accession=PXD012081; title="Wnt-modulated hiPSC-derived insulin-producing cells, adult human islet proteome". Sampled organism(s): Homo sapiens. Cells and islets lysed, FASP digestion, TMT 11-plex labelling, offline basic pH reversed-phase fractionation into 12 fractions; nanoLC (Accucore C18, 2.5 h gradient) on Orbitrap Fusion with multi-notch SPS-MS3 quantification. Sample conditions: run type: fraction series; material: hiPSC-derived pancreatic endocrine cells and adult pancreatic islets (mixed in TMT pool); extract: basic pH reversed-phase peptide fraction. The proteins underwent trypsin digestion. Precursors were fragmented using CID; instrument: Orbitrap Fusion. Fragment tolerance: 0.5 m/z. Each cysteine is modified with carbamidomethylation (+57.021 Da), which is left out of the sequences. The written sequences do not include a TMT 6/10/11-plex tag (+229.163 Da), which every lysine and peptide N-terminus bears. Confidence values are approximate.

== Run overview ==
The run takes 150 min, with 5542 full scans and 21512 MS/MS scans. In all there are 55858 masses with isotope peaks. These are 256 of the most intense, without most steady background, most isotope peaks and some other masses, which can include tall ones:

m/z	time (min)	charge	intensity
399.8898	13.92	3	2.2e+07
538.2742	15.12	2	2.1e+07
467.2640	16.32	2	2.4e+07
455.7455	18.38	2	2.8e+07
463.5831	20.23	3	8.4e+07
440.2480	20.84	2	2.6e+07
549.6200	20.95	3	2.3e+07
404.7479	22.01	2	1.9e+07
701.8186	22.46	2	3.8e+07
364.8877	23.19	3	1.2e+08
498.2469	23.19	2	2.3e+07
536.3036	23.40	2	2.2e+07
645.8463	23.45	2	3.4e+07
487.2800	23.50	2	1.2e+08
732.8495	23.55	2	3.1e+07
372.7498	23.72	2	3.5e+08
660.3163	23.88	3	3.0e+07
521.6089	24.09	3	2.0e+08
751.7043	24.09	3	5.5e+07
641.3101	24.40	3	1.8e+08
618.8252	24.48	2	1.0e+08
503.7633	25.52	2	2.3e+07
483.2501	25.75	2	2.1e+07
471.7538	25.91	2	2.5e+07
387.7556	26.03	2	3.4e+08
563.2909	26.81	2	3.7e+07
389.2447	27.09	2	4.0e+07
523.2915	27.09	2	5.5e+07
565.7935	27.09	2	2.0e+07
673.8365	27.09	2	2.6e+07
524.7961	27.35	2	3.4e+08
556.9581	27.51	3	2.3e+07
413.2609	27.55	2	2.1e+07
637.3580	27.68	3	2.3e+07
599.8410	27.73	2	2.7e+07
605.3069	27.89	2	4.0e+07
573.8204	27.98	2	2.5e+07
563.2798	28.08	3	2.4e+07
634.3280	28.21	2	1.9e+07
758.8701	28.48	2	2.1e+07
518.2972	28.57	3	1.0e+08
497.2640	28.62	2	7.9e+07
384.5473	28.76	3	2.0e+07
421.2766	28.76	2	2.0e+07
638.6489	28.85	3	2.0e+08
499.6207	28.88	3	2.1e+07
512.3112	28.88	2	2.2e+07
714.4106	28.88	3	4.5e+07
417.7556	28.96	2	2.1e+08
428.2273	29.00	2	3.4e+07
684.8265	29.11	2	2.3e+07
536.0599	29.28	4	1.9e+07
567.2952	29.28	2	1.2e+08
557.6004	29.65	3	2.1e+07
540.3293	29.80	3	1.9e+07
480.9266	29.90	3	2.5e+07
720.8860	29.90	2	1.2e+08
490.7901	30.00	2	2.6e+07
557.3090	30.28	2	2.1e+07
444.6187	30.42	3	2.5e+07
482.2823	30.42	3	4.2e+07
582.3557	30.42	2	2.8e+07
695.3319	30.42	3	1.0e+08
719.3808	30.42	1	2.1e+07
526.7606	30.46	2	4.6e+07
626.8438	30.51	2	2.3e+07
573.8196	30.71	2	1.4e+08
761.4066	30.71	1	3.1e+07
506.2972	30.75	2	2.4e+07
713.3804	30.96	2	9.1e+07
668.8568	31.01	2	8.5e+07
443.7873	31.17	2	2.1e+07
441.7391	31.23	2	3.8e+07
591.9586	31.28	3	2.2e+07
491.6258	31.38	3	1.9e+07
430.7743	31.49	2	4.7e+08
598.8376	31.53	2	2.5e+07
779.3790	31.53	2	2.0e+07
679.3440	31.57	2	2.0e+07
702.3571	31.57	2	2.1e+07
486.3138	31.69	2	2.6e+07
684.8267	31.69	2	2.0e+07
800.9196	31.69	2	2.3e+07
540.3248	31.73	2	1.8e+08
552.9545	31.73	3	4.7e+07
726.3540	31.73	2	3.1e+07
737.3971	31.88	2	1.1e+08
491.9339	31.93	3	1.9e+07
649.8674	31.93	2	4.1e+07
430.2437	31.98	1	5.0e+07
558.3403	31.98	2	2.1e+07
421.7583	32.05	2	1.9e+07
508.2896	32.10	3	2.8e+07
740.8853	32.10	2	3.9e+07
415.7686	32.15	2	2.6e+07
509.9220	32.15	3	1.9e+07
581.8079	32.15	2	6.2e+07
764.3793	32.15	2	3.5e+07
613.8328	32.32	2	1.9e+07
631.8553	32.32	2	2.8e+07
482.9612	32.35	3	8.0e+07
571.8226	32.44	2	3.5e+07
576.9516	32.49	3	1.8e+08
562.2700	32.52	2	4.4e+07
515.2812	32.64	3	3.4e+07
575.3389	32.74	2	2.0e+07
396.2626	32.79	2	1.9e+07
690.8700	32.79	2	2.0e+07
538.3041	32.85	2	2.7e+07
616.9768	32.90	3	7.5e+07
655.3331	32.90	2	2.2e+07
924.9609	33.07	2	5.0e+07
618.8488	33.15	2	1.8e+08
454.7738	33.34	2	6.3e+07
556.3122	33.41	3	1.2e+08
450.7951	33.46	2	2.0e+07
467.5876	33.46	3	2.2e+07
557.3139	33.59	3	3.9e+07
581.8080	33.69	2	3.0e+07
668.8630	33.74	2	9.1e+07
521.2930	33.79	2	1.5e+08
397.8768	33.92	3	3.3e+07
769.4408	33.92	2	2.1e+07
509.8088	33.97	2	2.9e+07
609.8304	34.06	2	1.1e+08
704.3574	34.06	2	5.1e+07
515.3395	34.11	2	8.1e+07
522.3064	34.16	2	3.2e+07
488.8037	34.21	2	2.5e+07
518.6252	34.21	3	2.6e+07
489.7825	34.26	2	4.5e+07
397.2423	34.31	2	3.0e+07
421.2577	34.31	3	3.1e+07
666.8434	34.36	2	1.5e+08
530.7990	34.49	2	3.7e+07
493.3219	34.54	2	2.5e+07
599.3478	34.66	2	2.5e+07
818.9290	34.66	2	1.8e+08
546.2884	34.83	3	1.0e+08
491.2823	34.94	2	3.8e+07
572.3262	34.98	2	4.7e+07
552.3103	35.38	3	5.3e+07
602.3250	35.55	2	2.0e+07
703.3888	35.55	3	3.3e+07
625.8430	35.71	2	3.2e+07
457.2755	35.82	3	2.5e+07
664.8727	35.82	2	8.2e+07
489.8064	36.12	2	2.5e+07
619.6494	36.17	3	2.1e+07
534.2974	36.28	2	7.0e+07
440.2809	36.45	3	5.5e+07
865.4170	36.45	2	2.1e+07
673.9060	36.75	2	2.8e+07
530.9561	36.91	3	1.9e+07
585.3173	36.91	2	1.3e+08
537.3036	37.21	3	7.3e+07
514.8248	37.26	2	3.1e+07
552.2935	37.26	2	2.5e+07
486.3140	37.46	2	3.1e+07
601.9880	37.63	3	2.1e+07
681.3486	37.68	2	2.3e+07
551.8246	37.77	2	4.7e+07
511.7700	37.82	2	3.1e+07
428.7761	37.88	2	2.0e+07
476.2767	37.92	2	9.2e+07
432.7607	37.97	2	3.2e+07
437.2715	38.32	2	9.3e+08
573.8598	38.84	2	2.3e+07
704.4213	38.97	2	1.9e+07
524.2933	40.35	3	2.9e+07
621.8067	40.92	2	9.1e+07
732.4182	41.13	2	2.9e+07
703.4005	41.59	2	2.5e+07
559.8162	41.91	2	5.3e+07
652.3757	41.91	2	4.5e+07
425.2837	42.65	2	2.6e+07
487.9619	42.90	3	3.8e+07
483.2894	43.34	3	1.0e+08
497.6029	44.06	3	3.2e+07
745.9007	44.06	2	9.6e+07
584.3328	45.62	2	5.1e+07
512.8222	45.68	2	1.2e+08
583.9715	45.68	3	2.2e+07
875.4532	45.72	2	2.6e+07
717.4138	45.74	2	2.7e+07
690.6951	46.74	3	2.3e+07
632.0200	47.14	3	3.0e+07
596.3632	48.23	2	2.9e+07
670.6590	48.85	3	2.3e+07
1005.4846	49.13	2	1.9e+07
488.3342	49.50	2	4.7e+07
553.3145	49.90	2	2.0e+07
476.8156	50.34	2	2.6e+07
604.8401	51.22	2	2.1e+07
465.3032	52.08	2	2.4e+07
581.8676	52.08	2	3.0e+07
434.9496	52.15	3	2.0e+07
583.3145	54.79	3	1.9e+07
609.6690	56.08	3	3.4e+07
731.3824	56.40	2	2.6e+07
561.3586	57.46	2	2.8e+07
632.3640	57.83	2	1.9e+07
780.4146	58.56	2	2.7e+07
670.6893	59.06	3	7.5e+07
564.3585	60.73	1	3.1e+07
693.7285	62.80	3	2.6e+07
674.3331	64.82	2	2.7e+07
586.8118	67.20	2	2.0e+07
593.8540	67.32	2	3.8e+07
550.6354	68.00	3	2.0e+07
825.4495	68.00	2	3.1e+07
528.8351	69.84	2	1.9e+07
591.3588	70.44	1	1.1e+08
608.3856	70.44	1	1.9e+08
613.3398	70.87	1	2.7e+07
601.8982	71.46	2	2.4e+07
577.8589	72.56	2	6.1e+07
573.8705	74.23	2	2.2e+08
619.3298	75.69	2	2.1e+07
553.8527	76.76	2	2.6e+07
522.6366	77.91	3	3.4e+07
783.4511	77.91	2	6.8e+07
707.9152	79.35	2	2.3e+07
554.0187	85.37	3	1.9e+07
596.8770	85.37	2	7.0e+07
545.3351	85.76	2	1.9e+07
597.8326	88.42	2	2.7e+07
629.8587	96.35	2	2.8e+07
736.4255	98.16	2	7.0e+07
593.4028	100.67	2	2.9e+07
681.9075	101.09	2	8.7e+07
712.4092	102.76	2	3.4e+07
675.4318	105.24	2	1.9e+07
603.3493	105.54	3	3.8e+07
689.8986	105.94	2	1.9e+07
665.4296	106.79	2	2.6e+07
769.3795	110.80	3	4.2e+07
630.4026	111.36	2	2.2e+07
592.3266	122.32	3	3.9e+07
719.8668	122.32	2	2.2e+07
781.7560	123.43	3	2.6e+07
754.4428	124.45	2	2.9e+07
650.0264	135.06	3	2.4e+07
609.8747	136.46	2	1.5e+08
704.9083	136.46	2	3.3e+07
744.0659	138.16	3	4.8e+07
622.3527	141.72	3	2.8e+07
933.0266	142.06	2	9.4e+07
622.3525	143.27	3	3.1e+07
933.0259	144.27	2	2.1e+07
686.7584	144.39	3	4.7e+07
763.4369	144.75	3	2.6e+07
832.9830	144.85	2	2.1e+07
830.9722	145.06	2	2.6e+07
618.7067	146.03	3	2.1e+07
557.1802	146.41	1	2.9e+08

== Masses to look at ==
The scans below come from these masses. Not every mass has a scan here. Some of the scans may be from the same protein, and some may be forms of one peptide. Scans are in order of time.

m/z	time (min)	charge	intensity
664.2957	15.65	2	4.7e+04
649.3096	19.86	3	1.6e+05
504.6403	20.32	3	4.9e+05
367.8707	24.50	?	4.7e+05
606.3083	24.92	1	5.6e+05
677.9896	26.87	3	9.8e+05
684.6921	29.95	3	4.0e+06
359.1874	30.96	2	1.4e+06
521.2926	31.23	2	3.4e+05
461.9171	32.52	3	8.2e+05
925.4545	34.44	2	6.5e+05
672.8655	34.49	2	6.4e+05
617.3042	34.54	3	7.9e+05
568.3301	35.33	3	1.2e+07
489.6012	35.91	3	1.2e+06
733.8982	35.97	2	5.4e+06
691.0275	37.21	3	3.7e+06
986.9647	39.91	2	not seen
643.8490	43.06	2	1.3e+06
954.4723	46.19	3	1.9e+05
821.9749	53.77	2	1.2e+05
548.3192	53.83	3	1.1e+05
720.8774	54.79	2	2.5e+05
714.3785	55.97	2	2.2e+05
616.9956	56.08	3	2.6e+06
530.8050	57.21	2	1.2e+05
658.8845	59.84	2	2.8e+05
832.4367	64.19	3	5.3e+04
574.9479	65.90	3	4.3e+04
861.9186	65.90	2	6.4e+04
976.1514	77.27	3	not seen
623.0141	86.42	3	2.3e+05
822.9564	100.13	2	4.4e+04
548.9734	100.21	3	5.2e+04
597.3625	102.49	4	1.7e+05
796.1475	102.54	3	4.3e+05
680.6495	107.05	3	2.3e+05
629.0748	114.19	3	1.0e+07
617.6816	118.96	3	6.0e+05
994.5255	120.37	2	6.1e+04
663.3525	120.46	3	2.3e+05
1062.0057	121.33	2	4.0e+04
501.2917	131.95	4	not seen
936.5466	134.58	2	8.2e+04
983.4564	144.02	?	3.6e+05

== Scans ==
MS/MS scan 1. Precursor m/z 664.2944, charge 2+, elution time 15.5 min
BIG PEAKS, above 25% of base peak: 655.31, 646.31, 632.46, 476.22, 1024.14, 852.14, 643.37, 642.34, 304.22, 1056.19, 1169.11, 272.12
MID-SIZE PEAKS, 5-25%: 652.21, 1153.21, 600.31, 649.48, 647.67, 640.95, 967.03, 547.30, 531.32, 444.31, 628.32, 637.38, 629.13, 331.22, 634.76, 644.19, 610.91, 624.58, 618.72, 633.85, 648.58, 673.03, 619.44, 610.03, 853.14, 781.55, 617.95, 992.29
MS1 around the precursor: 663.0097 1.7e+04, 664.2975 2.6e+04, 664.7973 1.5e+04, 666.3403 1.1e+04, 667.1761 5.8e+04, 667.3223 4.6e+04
Peaks accounted for:
p-18^2 655.31
b2 476.22
b7 1024.14
y7 852.14
y2 304.22
b8 1153.21
y8 967.03
b3 547.30
y7 13C 853.14
Ranking:
* MDACSTEER (0.99)
From: Secretagogin (SCGN, O76038)

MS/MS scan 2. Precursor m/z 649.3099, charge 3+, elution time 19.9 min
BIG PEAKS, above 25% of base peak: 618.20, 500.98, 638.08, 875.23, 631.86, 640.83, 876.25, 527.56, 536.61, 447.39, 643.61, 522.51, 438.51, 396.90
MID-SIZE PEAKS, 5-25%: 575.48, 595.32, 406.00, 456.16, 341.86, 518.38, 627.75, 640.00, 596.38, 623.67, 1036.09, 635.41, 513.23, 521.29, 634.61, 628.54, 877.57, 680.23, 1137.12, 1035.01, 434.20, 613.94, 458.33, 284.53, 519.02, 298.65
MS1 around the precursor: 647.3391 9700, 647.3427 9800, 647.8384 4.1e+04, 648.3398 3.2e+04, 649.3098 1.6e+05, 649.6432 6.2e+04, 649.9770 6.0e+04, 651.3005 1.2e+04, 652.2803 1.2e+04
Peaks accounted for:
y7 875.23
y7 13C 876.25
b7^2 536.61
p-18^3 643.61
y7^2 438.51
b3 595.32
b5^2 406.00
b6^2 456.16
b4^2 341.86
y8^2 518.38
b9-18^2 640.00
y4 521.29
b13-18^2 877.57
b2 458.33
Ranking:
* NNHSQTCPQEQAFR (0.99)
From: Capping protein, Arp2/3 and myosin-I linker protein 3 (CARMIL3, Q8ND23)

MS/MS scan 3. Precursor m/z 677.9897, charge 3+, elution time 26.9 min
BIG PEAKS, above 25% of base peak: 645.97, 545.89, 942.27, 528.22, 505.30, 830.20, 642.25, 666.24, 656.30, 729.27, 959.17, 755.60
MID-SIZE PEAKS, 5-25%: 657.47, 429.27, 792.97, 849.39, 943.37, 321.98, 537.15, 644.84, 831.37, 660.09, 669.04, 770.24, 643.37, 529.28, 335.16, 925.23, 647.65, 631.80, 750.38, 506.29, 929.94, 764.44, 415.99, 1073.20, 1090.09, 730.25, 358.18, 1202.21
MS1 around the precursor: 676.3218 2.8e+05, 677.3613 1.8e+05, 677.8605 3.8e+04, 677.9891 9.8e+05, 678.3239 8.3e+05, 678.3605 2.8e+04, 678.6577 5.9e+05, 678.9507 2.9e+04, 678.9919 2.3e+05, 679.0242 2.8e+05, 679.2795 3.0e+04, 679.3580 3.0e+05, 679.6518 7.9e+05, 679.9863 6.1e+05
Peaks accounted for:
y9^2 545.89
b7 942.27
b3 528.22
y4 505.30
y7 830.20
y5 642.25
b4 656.30
y6 729.27
y8 959.17
b4 13C 657.47
b2 429.27
b13^2 792.97
b14^2 849.39
b7 13C 943.37
y7 13C 831.37
b5 770.24
y5 13C 643.37
b3 13C 529.28
y2 335.16
y11^2 631.80
y4 13C 506.29
b12^2 764.44
y6 13C 730.25
b1 358.18
Ranking:
* QAVQNGDMETSHGICR (0.99)
From: Importin-13 (IPO13, O94829)

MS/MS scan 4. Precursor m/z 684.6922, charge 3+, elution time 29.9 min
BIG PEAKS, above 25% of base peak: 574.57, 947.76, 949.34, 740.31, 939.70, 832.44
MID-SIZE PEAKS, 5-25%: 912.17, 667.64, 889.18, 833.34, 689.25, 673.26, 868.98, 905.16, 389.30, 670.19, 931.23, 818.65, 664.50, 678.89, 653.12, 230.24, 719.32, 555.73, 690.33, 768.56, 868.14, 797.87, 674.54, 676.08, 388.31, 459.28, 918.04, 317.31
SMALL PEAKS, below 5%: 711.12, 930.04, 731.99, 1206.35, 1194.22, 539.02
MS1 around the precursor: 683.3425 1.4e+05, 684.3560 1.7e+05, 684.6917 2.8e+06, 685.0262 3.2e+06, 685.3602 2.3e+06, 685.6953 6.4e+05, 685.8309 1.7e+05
Peaks accounted for:
y8^2 574.57
y11^2 740.31
b14^2 939.70
b12^2 832.44
b9^2 667.64
b13^2 889.18
b5 689.25
y10-18^2 673.26
b7 905.16
y3 389.30
p-18^3 678.89
y6 719.32
y13^3 555.73
b5 13C 690.33
y12^2 797.87
b2 388.31
b3 459.28
b1 317.31
b10^2 711.12
y7^2 539.02
Ranking:
* SAADDSEAKSNELTR (0.99)
From: Nucleoprotein TPR (TPR, P12270)

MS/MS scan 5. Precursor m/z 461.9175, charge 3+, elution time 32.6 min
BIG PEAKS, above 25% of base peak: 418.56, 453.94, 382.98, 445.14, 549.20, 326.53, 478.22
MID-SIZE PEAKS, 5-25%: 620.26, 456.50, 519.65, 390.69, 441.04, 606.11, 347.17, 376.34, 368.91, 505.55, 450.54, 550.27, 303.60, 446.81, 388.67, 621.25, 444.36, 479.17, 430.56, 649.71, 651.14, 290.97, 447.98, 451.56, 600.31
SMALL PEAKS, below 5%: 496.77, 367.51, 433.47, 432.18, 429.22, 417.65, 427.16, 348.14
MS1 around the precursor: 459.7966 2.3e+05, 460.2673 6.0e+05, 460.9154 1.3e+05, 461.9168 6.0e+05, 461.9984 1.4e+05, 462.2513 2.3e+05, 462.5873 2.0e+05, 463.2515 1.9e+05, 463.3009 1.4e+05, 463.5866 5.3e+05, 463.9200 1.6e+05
Peaks accounted for:
b7^2 418.56
b8^2 453.94
b6^2 382.98
y5 549.20
b5^2 326.53
y4 478.22
y6 620.26
b9^2 519.65
y3 347.17
y5 13C 550.27
y6 13C 621.25
y4 13C 479.17
Ranking:
* HAAAALAAMN(+0.98)GR (0.80)
From: Cytotoxic granule associated RNA binding protein TIA1 (TIA1, P31483), if the peptide is right

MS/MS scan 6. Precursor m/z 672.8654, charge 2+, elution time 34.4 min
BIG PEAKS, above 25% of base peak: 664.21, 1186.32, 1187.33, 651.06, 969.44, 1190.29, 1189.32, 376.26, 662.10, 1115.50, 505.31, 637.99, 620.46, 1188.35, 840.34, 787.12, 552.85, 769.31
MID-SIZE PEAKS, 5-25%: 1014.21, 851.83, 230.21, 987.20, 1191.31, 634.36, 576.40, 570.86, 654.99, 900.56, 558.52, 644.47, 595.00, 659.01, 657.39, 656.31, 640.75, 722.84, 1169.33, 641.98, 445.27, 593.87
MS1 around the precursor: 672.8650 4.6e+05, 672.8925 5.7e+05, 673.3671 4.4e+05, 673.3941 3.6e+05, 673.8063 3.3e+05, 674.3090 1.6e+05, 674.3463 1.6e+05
Peaks accounted for:
p-18^2 664.21
b6 969.44
y1 376.26
y2 505.31
b5 840.34
y4 769.31
b3 576.40
y5 900.56
b2 445.27
Ranking:
* TNMTYEK (0.95)
From: Transcription factor ETV6 (ETV6, P41212)

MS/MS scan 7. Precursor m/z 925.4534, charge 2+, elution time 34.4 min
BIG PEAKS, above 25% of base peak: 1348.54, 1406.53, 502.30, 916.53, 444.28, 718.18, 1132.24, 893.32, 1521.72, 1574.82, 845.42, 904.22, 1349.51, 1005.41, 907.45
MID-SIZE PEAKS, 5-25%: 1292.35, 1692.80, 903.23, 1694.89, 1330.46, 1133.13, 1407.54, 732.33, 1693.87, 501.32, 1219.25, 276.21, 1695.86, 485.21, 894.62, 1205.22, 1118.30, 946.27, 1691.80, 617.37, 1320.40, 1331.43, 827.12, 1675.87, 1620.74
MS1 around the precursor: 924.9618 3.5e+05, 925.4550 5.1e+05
Peaks accounted for:
b11 1348.54
y13 1406.53
y4 502.30
p-18^2 916.53
b2 444.28
y6 718.18
b9 1132.24
y14 1521.72
b13 1574.82
b6 845.42
y8 904.22
b11 13C 1349.51
y9 1005.41
y12 1292.35
b11-18 1330.46
b9 13C 1133.13
y13 13C 1407.54
b5 732.33
y2 276.21
y4-17 485.21
y10 1118.30
b7 946.27
a4 617.37
b11-18 13C 1331.43
b14 1675.87
Ranking:
* VDNSSLTGESEPQ(+0.98)TR (0.98)
From: Sodium/potassium-transporting ATPase subunit alpha-1 (ATP1A1, P05023) (or a close relative)

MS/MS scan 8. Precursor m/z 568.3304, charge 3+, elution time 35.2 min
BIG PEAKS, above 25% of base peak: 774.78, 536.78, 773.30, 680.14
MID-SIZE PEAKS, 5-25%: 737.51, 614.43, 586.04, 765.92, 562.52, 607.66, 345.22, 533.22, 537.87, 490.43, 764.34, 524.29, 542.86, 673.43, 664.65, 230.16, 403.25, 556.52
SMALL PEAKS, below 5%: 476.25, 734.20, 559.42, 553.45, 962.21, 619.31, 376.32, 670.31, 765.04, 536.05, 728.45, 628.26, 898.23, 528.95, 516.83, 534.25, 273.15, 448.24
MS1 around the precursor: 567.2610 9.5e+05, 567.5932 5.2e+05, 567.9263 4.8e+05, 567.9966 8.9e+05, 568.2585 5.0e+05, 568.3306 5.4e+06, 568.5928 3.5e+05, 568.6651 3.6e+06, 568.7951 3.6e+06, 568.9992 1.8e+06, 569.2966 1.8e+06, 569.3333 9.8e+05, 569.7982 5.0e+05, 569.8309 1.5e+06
Peaks accounted for:
y8^2 680.14
y7^2 614.43
y6^2 586.04
p-18^3 562.52
b7^2 607.66
b1 345.22
b3 533.22
y2 490.43
b6^2 542.86
b8^2 664.65
b2 476.25
y3 619.31
y1 376.32
b3 13C 534.25
a2 448.24
Ranking:
* DMGPPKENK (0.99)
From: Microtubule-associated protein 4 (MAP4, P27816)

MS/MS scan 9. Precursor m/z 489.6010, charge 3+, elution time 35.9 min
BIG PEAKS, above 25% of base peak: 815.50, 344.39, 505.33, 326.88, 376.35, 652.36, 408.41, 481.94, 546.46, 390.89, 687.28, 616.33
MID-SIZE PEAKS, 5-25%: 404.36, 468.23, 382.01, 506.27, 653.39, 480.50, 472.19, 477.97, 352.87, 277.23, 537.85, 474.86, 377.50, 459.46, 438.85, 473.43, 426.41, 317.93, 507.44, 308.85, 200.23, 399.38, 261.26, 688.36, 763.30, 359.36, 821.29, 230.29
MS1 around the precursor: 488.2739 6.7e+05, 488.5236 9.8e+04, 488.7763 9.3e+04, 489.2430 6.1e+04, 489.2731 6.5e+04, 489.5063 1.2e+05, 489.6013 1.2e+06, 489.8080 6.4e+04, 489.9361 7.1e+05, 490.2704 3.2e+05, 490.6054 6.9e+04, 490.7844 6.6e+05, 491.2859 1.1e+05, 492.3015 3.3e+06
Peaks accounted for:
b5 815.50
b4^2 344.39
y2 505.33
y3^2 326.88
y1 376.35
y3 652.36
b5^2 408.41
b6^2 481.94
b7^2 546.46
y4^2 390.89
b4 687.28
b3 616.33
y2 13C 506.27
y3 13C 653.39
y1 13C 377.50
y5^2 426.41
b3^2 308.85
b5-18^2 399.38
b4 13C 688.36
Ranking:
* EQEAQFEK (0.99)
From: Catenin delta-1 (CTNND1, O60716)

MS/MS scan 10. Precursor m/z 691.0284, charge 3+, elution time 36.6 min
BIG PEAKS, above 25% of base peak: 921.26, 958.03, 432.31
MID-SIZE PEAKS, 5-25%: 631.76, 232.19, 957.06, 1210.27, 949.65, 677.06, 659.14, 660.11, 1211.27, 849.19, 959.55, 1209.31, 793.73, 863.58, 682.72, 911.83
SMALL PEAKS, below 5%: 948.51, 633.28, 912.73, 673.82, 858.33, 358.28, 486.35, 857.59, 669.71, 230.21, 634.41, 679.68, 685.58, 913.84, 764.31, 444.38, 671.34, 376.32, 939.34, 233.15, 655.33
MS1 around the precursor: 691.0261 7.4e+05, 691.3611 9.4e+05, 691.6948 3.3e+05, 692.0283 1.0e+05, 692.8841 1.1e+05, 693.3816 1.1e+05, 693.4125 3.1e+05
Peaks accounted for:
b9-18^2 631.76
y2 232.19
y7-18 959.55
y12^2 793.73
b6-18 948.51
b3 633.28
b1 358.28
b2 486.35
y13^2 857.59
b4 764.31
Ranking:
* QQFMTTQDASKDGR (0.99)
From: Secretagogin (SCGN, O76038)

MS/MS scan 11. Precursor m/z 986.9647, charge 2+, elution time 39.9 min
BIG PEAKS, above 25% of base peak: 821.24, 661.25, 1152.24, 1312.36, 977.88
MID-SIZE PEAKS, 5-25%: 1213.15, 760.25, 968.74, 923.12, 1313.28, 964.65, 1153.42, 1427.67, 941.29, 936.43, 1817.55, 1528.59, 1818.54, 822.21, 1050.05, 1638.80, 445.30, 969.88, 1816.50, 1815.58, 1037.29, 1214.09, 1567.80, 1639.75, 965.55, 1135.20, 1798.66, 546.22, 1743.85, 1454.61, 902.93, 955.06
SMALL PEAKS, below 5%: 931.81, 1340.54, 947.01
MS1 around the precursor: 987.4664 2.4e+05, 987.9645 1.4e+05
Peaks accounted for:
y7 821.24
b4 661.25
b8 1152.24
y11 1312.36
p-18^2 977.88
y10 1213.15
b5 760.25
b6 923.12
y11 13C 1313.28
b8 13C 1153.42
y12 1427.67
y8 936.43
y13 1528.59
y7 13C 822.21
y9 1050.05
b13 1638.80
b2 445.30
b7 1037.29
y10 13C 1214.09
b12 1567.80
b13 13C 1639.75
b8-17 1135.20
b14 1798.66
b3 546.22
b11 1454.61
b10 1340.54
Ranking:
* SQTDVYNDSTNLACR (0.99)
From: Spastin (SPAST, Q9UBP0)

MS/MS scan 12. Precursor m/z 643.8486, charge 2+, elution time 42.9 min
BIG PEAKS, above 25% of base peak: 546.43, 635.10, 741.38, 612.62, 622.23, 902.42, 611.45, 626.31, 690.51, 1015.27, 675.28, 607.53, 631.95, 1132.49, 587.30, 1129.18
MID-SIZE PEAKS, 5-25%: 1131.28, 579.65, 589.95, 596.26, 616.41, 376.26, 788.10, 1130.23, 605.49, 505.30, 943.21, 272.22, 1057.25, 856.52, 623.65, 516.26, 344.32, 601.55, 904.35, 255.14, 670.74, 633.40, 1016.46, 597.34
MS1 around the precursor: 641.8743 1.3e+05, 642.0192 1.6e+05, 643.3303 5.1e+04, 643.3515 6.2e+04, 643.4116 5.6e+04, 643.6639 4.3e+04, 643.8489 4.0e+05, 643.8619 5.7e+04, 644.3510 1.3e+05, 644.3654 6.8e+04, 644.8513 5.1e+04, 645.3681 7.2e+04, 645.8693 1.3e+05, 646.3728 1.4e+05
Peaks accounted for:
b3 546.43
p-18^2 635.10
y6 741.38
y5 612.62
b6 902.42
b7 1015.27
b4 675.28
y8 943.21
y2 272.22
y7 856.52
b1 344.32
y2-17 255.14
b7 13C 1016.46
Ranking:
* NSDEINIPR (0.99)
From: Fanconi anemia group D2 protein (FANCD2, Q9BXW9)

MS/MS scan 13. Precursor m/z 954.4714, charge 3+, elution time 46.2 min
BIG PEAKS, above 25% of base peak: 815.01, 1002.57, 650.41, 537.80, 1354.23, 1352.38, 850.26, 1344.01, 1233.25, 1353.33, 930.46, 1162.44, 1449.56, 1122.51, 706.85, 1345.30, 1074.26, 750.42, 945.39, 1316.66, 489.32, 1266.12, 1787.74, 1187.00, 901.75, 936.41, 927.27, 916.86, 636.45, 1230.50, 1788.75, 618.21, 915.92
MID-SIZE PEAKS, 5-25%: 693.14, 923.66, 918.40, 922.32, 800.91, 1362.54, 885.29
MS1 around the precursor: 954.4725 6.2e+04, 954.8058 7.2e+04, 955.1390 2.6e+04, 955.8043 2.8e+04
Peaks accounted for:
b11^2 815.01
y10 1002.57
b8^2 650.41
b6^2 537.80
b12^2 850.26
b22^2 1344.01
y12 1233.25
b13^2 930.46
y11 1162.44
y14 1449.56
b17^2 1122.51
b9^2 706.85
b10^2 750.42
y9 945.39
y5 489.32
y22^2 1266.12
y17 1787.74
b18^2 1187.00
y9-18 927.27
y21^2 1230.50
y17 13C 1788.75
y6 618.21
b13-17^2 922.32
y13 1362.54
y17-18^2 885.29
Ranking:
* TAGEKEPQLSEACGPTEEGAGER (0.99)
From: Rho guanine nucleotide exchange factor 40 (ARHGEF40, Q8TER5)

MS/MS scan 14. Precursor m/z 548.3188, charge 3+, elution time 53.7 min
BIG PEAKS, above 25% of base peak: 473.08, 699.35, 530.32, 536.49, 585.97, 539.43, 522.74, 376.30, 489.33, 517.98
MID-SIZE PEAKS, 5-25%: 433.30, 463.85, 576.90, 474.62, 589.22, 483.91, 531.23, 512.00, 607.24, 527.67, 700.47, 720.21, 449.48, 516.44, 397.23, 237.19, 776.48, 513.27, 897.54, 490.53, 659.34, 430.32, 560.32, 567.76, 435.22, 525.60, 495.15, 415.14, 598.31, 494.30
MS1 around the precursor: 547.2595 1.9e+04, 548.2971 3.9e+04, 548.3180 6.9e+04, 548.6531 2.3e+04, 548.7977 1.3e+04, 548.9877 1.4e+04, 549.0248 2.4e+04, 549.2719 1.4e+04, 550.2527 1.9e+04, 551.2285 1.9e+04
Peaks accounted for:
y7^2 473.08
b5 699.35
y3 530.32
b10^2 585.97
y1 376.30
y7-18^2 463.85
b10-18^2 576.90
b8-18^2 483.91
y3 13C 531.23
y10^2 607.24
b5 13C 700.47
b7^2 449.48
y2^2 237.19
y3-17 513.27
b7 897.54
y4 659.34
b2 430.32
y6-18^2 415.14
b4 598.31
Ranking:
* LSPATPTSEGPK (0.99)
From: Zinc finger protein 687 (ZNF687, Q8N1G0)

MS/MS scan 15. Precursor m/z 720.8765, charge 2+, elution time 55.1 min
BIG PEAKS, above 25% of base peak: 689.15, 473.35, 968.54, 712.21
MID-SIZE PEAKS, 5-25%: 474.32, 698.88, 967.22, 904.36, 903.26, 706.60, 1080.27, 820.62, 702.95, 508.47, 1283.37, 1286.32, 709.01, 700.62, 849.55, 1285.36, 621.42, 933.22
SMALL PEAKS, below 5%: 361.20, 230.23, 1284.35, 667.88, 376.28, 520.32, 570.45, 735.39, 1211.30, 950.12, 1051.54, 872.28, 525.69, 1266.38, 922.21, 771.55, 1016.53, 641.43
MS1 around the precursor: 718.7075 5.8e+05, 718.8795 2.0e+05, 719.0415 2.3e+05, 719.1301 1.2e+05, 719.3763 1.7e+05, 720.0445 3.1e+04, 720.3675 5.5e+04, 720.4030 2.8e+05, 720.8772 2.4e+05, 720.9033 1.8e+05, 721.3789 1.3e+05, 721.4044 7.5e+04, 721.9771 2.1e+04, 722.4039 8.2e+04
Peaks accounted for:
y4-18 473.35
p-18^2 712.21
y6 706.60
y9 1080.27
y7 820.62
b2 508.47
b5 849.55
b3 621.42
b1 361.20
b4 735.39
b7 1051.54
Ranking:
* MFLNNTTTNR (0.99)
From: Transcription factor AP-2-beta (TFAP2B, Q92481)

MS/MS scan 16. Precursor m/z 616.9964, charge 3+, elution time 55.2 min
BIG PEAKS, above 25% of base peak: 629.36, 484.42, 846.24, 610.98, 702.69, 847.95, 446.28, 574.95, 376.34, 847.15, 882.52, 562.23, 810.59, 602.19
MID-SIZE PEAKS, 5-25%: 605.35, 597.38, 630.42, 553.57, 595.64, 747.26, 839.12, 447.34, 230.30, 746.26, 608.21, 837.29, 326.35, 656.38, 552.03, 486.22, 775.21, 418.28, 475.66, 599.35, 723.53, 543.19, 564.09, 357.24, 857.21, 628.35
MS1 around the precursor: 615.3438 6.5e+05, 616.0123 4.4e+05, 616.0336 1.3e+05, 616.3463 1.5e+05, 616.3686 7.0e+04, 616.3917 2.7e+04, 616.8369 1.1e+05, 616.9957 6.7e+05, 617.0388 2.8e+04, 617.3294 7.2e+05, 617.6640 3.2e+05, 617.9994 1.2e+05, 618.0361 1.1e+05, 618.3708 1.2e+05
Peaks accounted for: nothing assigned
Ranking: no reliable match

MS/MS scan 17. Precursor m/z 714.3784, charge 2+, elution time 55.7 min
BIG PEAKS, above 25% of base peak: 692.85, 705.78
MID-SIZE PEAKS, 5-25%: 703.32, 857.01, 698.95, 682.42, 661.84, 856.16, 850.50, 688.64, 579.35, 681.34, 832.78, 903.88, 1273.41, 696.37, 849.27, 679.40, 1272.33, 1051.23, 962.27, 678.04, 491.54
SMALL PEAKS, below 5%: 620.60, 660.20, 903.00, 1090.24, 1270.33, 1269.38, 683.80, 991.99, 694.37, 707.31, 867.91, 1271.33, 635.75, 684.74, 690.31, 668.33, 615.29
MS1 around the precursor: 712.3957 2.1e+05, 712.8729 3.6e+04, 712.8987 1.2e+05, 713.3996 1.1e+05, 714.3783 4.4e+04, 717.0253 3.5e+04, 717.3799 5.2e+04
Peaks accounted for:
b4-18 703.32
y4 579.35
b5 849.27
b6 962.27
b7 1090.24
y5 707.31
y5-17 690.31
Ranking:
* FNTEQIQYR (0.99)
From: Protein FAM83B (FAM83B, Q5T0W9)

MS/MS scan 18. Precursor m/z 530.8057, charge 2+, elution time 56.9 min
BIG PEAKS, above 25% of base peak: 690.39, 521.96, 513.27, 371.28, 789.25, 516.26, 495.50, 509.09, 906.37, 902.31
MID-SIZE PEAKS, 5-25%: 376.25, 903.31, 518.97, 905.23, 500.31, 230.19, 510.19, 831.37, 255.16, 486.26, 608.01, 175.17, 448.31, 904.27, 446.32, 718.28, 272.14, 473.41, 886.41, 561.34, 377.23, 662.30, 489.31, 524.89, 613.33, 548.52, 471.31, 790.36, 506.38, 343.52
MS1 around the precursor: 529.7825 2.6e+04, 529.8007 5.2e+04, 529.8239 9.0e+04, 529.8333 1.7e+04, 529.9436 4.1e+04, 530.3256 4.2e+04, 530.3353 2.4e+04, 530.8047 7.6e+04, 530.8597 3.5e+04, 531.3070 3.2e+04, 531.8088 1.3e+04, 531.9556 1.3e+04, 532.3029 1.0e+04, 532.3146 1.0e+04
Peaks accounted for:
b4 690.39
p-18^2 521.96
y3 371.28
y4 500.31
y2-17 255.16
y1 175.17
b2 448.31
y2 272.14
b6 886.41
b3 561.34
y5 613.33
Ranking:
* SMLEVPR (0.99)
From: Pleckstrin homology domain-containing family A member 7 (PLEKHA7, Q6IQ23) (or a close relative)

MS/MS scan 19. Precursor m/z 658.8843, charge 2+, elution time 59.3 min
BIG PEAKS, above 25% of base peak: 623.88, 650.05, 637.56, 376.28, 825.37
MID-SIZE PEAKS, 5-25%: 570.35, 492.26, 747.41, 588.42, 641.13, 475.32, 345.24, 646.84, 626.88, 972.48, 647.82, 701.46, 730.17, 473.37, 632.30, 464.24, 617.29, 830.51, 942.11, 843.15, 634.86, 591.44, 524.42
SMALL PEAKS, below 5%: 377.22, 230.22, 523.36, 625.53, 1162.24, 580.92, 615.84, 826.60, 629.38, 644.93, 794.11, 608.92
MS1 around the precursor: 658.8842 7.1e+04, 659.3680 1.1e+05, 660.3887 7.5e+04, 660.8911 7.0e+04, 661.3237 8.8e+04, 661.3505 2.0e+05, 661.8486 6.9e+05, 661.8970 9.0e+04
Peaks accounted for:
p-18^2 650.05
y1 376.28
y6 825.37
y3 570.35
b2 492.26
b5 747.41
b1 345.24
y7 972.48
y2 473.37
a4 632.30
a2 464.24
y1 13C 377.22
Ranking:
* DFPASPPK (0.99)
From: Ubiquitin-conjugating enzyme E2 S (UBE2S, Q16763)

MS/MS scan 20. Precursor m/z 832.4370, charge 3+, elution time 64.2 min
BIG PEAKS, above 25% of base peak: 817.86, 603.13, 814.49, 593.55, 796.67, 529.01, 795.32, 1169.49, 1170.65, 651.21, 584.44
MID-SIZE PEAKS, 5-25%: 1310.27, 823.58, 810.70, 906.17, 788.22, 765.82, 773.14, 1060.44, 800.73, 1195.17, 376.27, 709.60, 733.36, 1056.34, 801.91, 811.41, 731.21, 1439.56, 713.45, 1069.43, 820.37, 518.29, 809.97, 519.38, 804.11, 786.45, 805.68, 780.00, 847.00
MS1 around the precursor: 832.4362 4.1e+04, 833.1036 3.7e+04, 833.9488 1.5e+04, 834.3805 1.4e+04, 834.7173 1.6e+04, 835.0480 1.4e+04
Peaks accounted for:
y6^2 593.55
y5^2 529.01
y10^2 795.32
y7^2 651.21
b10 1310.27
b6 906.17
b5-18 773.14
b15^2 1060.44
b9 1195.17
y1 376.27
y2 733.36
y5 1056.34
b11 1439.56
y15^2 1069.43
y10-18^2 786.45
Ranking:
* ESESEDSSDDEPLIKK (0.99)
From: Protein DEK (DEK, P35659)

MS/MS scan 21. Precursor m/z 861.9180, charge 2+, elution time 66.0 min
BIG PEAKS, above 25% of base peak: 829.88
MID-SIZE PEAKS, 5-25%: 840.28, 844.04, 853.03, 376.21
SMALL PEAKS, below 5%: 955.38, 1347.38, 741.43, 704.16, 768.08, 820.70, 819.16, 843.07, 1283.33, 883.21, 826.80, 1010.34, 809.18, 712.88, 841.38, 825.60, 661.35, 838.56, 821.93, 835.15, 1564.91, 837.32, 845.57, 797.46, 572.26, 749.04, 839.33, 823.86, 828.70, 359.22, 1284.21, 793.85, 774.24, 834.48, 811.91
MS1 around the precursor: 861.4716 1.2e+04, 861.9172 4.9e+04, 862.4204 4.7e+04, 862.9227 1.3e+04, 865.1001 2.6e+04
Peaks accounted for:
y5 840.28
y1 376.21
y6 955.38
b9 1347.38
y4 741.43
b4 768.08
b5 883.21
y5 13C 841.38
Ranking:
* EM(+15.99)FDDVSYDK (0.99)
From: Endoplasmic reticulum aminopeptidase 1 (ERAP1, Q9NZ08)

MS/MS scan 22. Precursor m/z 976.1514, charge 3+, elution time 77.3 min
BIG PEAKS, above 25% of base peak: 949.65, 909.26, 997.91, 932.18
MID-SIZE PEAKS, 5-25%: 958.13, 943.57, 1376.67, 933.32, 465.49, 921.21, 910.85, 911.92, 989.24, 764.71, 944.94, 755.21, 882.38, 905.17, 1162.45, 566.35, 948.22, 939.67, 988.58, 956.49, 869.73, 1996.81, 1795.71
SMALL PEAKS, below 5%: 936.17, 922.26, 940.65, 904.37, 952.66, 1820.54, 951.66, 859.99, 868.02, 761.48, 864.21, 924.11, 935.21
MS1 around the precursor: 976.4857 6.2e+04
Peaks accounted for:
y19^2 997.91
b25^2 1376.67
y7^2 465.49
y17^2 921.21
y13^2 764.71
y9^2 566.35
b17 1795.71
Ranking:
* ASLSQTDGPPAGSPGQDSDLRQELDR (0.90)
From: Serine/threonine-protein kinase MRCK gamma (CDC42BPG, Q6DT37)

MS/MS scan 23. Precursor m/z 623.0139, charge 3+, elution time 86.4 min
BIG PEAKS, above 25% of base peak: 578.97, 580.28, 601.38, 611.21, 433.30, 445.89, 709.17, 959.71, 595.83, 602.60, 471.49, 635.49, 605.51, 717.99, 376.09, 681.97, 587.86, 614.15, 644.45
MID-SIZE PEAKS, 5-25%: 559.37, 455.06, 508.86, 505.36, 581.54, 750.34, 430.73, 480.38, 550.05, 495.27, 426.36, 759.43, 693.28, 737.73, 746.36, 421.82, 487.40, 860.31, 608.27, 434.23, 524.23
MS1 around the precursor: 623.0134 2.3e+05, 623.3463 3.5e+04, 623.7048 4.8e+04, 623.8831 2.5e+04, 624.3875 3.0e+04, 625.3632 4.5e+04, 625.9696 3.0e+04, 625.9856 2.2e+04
Peaks accounted for:
b10-18^2 578.97
y3 580.28
y2 433.30
b7-18^2 471.49
b11-18^2 635.49
b12^2 717.99
y1 376.09
b10^2 587.86
b11^2 644.45
b9^2 559.37
y7^2 455.06
b8^2 508.86
y5 750.34
b7^2 480.38
y8-18^2 495.27
y6^2 426.36
b5 759.43
y4 693.28
b13^2 746.36
b6 860.31
y2 13C 434.23
Ranking:
* DIATETVGTGIM(+15.99)GK (0.99)
From: Inositol polyphosphate 5-phosphatase OCRL (OCRL, Q01968)

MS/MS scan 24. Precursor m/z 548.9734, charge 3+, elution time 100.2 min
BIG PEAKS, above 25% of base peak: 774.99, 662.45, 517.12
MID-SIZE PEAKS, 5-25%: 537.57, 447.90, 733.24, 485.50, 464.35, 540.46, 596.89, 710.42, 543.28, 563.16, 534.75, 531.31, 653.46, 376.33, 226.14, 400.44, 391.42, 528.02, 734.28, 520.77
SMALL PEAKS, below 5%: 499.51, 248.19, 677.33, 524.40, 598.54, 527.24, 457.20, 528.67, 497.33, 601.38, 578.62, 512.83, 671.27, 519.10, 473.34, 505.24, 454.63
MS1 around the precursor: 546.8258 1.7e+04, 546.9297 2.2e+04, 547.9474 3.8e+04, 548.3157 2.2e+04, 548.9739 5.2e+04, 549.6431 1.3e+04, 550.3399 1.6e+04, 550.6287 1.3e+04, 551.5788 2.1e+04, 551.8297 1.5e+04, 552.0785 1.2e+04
Peaks accounted for:
b7-18^2 447.90
y6 733.24
b8^2 485.50
p-18^3 543.28
y4 563.16
y6 13C 734.28
b3 499.51
y9^2 524.40
b4 598.54
Ranking:
* VAVVNSLGLNNCR (0.90)
From: Transcription factor SOX-5 (SOX5, P35711)

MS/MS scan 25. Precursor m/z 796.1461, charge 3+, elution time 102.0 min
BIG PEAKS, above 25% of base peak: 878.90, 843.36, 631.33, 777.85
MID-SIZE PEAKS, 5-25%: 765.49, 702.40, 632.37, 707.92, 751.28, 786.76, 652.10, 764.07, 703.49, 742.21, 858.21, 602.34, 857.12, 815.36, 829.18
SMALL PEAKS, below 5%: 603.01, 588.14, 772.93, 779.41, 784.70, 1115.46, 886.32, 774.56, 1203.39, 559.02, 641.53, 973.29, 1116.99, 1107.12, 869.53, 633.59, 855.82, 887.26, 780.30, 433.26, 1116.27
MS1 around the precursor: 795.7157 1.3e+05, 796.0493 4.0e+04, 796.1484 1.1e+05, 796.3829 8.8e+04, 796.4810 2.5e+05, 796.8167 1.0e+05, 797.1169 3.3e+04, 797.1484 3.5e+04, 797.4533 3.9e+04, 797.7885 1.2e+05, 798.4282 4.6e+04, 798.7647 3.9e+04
Peaks accounted for:
b13^2 878.90
b12^2 843.36
y4 631.33
b11-18^2 or b11-17^2 777.85
y5 702.40
y4 13C 632.37
b9^2 707.92
b10^2 751.28
b11^2 786.76
y5 13C 703.49
b7^2 602.34
y6 815.36
b6^2 559.02
y2 433.26
Ranking:
* KTVQSNSPISALAPTGK (0.99)
From: Vesicle-associated membrane protein-associated protein B/C (VAPB, O95292)

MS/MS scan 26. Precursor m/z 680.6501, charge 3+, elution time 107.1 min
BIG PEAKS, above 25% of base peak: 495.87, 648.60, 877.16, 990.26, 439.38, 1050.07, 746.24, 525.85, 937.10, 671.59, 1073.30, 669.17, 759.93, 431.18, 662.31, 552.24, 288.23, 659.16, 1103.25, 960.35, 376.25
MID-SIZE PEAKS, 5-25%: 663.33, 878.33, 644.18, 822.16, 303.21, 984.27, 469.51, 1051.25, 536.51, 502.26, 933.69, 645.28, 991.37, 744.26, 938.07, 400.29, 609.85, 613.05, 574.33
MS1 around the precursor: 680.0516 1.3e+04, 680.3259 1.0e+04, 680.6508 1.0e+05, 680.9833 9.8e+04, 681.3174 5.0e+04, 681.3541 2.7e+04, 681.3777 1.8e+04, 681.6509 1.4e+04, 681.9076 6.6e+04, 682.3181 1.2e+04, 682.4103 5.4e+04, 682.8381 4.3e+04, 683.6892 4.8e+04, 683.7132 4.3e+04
Peaks accounted for:
b5 877.16
b6 990.26
y8 1050.07
b4 746.24
y8^2 525.85
y7 937.10
y3 431.18
y5 662.31
b7^2 552.24
b7 1103.25
b5 13C 878.33
y5-18 644.18
y6 822.16
y2 303.21
y7^2 469.51
y8 13C 1051.25
y4 502.26
b13^2 933.69
b6 13C 991.37
y7 13C 938.07
b8^2 609.85
Ranking:
* ELCNMILDCCAQQR (0.99)
From: Pre-mRNA-splicing factor CWC22 homolog (CWC22, Q9HCG8)

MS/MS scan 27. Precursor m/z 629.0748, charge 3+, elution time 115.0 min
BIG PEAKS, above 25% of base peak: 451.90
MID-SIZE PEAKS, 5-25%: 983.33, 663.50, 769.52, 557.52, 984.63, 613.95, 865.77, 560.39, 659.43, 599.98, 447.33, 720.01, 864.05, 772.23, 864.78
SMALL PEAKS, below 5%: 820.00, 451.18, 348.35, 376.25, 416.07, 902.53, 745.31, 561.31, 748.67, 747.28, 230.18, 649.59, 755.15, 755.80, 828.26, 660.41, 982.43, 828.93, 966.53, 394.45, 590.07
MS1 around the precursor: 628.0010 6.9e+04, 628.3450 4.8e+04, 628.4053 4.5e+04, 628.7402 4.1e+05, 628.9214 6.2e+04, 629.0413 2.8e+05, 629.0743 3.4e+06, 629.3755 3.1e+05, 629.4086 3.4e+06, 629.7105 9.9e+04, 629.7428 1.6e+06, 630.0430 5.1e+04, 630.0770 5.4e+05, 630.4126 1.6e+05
Peaks accounted for:
b4^2 451.90
b8^2 663.50
b3-18 769.52
b6^2 557.52
b7^2 613.95
y3 560.39
y4 659.43
y2 447.33
y10^2 772.23
y1 376.25
b4 902.53
y3 13C 561.31
y4 13C 660.41
Ranking:
* LSKDPNIVIAK (0.99)
From: Protein disulfide-isomerase A3 (PDIA3, P30101)

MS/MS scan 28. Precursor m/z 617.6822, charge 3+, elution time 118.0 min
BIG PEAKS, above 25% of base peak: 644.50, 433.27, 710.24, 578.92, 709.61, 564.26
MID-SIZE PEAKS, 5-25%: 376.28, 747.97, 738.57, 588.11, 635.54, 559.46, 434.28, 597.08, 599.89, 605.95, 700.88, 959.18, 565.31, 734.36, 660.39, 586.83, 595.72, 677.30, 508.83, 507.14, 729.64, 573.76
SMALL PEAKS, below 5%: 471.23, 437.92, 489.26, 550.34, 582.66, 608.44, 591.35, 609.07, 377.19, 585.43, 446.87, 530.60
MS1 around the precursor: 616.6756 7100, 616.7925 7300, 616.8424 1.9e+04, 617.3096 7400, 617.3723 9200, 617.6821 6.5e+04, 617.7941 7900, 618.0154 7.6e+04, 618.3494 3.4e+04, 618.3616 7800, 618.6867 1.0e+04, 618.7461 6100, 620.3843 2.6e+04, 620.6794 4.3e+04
Against scan 23, the neutral mass is about 16.00 Da lighter. The peaks in common include scan 23's b8^2, b9^2, b10^2, b11^2, y1 and y2. Shifted by that mass, divided by the ion's charge: that scan's b12^2 to 710.24, b13^2 to 738.57, y3 to 564.26, y4 to 677.30, y5 to 734.36.
Peaks accounted for:
b11^2 644.50
y2 433.27
b12^2 710.24
b10-18^2 578.92
y3 564.26
y1 376.28
b13^2 738.57
b10^2 588.11
b11-18^2 635.54
b9^2 559.46
y2 13C 434.28
b12-18^2 700.88
y3 13C 565.31
y5 734.36
y4-17 660.39
y4 677.30
b8^2 508.83
b7-18^2 471.23
b9-18^2 550.34
y1 13C 377.19
y7^2 446.87
Ranking:
* DIATETVGTGIMGK (0.90)
From: Inositol polyphosphate 5-phosphatase OCRL (OCRL, Q01968)

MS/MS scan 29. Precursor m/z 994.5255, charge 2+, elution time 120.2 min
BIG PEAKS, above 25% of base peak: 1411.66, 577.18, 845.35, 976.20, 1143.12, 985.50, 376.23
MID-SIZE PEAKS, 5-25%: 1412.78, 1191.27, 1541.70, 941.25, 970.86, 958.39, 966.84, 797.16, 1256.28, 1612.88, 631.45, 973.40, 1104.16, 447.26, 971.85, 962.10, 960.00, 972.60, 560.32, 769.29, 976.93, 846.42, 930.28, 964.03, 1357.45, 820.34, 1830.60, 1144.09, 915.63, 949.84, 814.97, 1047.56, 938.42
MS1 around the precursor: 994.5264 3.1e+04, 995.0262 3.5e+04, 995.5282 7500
Peaks accounted for:
y12 1411.66
b3 577.18
y6 845.35
b9 1143.12
p-18^2 985.50
y1 376.23
y12 13C 1412.78
b13 1541.70
b7 941.25
b5 797.16
b10 1256.28
b14 1612.88
y4 631.45
y2 447.26
y3 560.32
a5 769.29
y6 13C 846.42
b11 1357.45
b9 13C 1144.09
y8 1047.56
Ranking:
* MTDGYSGSDLTALAK (0.99)
From: Spastin (SPAST, Q9UBP0)

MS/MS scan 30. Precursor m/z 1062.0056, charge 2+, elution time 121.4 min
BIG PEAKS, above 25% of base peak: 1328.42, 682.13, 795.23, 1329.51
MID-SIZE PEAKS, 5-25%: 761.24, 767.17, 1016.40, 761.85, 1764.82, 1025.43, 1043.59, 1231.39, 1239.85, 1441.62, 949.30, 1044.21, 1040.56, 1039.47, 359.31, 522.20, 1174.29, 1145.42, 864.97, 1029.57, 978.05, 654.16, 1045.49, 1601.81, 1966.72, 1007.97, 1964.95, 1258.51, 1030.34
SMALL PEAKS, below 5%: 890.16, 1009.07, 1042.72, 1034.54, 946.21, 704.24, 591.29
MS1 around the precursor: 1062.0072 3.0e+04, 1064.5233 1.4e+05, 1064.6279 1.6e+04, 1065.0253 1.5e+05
Peaks accounted for:
y14 1328.42
b3 682.13
b4 795.23
y14 13C 1329.51
a4 767.17
y17 1764.82
y13 1231.39
y15 1441.62
b6 949.30
b2 522.20
y12 1174.29
b8 1145.42
a3 654.16
y16 1601.81
b9 1258.51
Ranking:
* EYCLPGPVLCAACGGGGR (0.90)
From: Fanconi anemia core complex-associated protein 100 (FAAP100, Q0VG06)

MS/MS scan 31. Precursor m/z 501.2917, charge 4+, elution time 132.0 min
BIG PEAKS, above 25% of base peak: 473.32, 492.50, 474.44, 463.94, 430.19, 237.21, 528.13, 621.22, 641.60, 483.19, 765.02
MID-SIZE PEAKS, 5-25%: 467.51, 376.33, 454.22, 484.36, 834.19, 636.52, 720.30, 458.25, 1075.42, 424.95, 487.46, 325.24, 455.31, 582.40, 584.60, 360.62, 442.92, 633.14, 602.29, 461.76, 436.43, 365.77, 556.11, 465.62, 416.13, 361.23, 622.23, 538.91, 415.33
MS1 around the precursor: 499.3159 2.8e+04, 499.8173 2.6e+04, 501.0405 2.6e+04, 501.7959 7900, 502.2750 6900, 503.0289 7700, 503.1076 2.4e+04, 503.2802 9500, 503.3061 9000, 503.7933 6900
Peaks accounted for:
y2 473.32
y6^2 463.94
a2 430.19
y2^2 237.21
y7^2 528.13
b3 621.22
y9^2 641.60
b11^2 765.02
y1 376.33
b5 834.19
b9^2 636.52
b4 720.30
b2 458.25
b7 1075.42
y8^2 584.60
y3 602.29
y4^2 365.77
b3 13C 622.23
y5^2 415.33
Ranking:
* DLYVNIQPVQEPK picked at isotope +1 (0.99)
From: RNA 3'-terminal phosphate cyclase (RTCA, O00442)

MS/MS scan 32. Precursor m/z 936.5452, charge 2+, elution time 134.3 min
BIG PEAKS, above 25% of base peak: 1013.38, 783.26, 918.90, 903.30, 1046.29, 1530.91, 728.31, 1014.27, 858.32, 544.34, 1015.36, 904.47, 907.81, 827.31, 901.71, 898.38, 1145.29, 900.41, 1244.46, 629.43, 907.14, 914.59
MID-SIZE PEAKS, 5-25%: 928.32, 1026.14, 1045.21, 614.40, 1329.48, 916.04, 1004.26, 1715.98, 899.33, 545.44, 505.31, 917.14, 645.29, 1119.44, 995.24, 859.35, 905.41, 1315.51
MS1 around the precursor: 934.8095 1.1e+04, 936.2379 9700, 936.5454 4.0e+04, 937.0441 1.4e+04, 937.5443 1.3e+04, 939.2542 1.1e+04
Peaks accounted for: nothing assigned
Ranking: no confident match

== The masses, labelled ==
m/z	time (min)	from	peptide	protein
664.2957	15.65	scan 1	MDACSTEER	SCGN
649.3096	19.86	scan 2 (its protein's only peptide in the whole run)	NNHSQTCPQEQAFR	CARMIL3 (rests on one peptide)
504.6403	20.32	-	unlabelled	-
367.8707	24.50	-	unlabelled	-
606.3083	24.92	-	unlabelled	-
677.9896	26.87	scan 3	QAVQNGDMETSHGICR	IPO13
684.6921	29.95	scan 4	SAADDSEAKSNELTR	TPR
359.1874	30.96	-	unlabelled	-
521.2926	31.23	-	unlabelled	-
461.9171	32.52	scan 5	HAAAALAAMN(+0.98)GR (uncertain)	TIA1, if the peptide is right
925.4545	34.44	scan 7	VDNSSLTGESEPQ(+0.98)TR	ATP1A1 (or a close relative)
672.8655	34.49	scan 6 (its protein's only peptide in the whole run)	TNMTYEK	ETV6 (rests on one peptide)
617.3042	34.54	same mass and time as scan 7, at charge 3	VDNSSLTGESEPQ(+0.98)TR	ATP1A1 (or a close relative)
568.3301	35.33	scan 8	DMGPPKENK	MAP4
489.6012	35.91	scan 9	EQEAQFEK	CTNND1
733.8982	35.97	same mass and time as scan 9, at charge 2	EQEAQFEK	CTNND1
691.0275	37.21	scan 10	QQFMTTQDASKDGR	SCGN
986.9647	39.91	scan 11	SQTDVYNDSTNLACR	SPAST
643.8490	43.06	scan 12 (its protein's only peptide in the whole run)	NSDEINIPR	FANCD2 (rests on one peptide)
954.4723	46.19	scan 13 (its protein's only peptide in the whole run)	TAGEKEPQLSEACGPTEEGAGER	ARHGEF40 (rests on one peptide)
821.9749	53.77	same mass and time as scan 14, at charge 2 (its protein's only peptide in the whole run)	LSPATPTSEGPK	ZNF687 (rests on one peptide)
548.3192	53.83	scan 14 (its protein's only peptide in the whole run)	LSPATPTSEGPK	ZNF687 (rests on one peptide)
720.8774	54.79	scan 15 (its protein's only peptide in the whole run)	MFLNNTTTNR	TFAP2B (rests on one peptide)
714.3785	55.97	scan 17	FNTEQIQYR	FAM83B
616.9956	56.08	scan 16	unlabelled	-
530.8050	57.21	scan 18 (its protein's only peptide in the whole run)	SMLEVPR	PLEKHA7 (or a close relative) (rests on one peptide)
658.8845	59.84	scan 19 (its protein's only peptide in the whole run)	DFPASPPK	UBE2S (rests on one peptide)
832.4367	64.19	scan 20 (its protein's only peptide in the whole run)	ESESEDSSDDEPLIKK	DEK (rests on one peptide)
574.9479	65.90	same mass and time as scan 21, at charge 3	EM(+15.99)FDDVSYDK	ERAP1
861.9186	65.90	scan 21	EM(+15.99)FDDVSYDK	ERAP1
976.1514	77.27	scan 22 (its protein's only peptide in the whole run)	ASLSQTDGPPAGSPGQDSDLRQELDR	CDC42BPG (rests on one peptide)
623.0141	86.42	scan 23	DIATETVGTGIM(+15.99)GK	OCRL
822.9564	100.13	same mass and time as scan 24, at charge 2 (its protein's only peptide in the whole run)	VAVVNSLGLNNCR	SOX5 (rests on one peptide)
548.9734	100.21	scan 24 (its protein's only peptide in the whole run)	VAVVNSLGLNNCR	SOX5 (rests on one peptide)
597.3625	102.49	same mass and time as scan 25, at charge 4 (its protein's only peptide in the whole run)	KTVQSNSPISALAPTGK	VAPB (rests on one peptide)
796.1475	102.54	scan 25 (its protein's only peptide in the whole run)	KTVQSNSPISALAPTGK	VAPB (rests on one peptide)
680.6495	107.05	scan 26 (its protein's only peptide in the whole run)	ELCNMILDCCAQQR	CWC22 (rests on one peptide)
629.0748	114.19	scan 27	LSKDPNIVIAK	PDIA3
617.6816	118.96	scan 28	DIATETVGTGIMGK	OCRL
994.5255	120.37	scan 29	MTDGYSGSDLTALAK	SPAST
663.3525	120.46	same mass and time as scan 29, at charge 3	MTDGYSGSDLTALAK	SPAST
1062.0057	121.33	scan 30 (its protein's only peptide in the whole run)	EYCLPGPVLCAACGGGGR	FAAP100 (rests on one peptide)
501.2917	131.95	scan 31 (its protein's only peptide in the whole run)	DLYVNIQPVQEPK picked at isotope +1	RTCA (rests on one peptide)
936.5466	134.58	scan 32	unlabelled	-
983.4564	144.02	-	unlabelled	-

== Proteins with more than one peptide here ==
- Scans 1 and 10: 2 peptides of Secretagogin (SCGN, O76038). These scans cover residues 64-77 and 190-198 of its 276 residues.
- Scans 11 and 29: 2 peptides of Spastin (SPAST, Q9UBP0). These scans cover residues 207-221 and 540-554 of its 616 residues.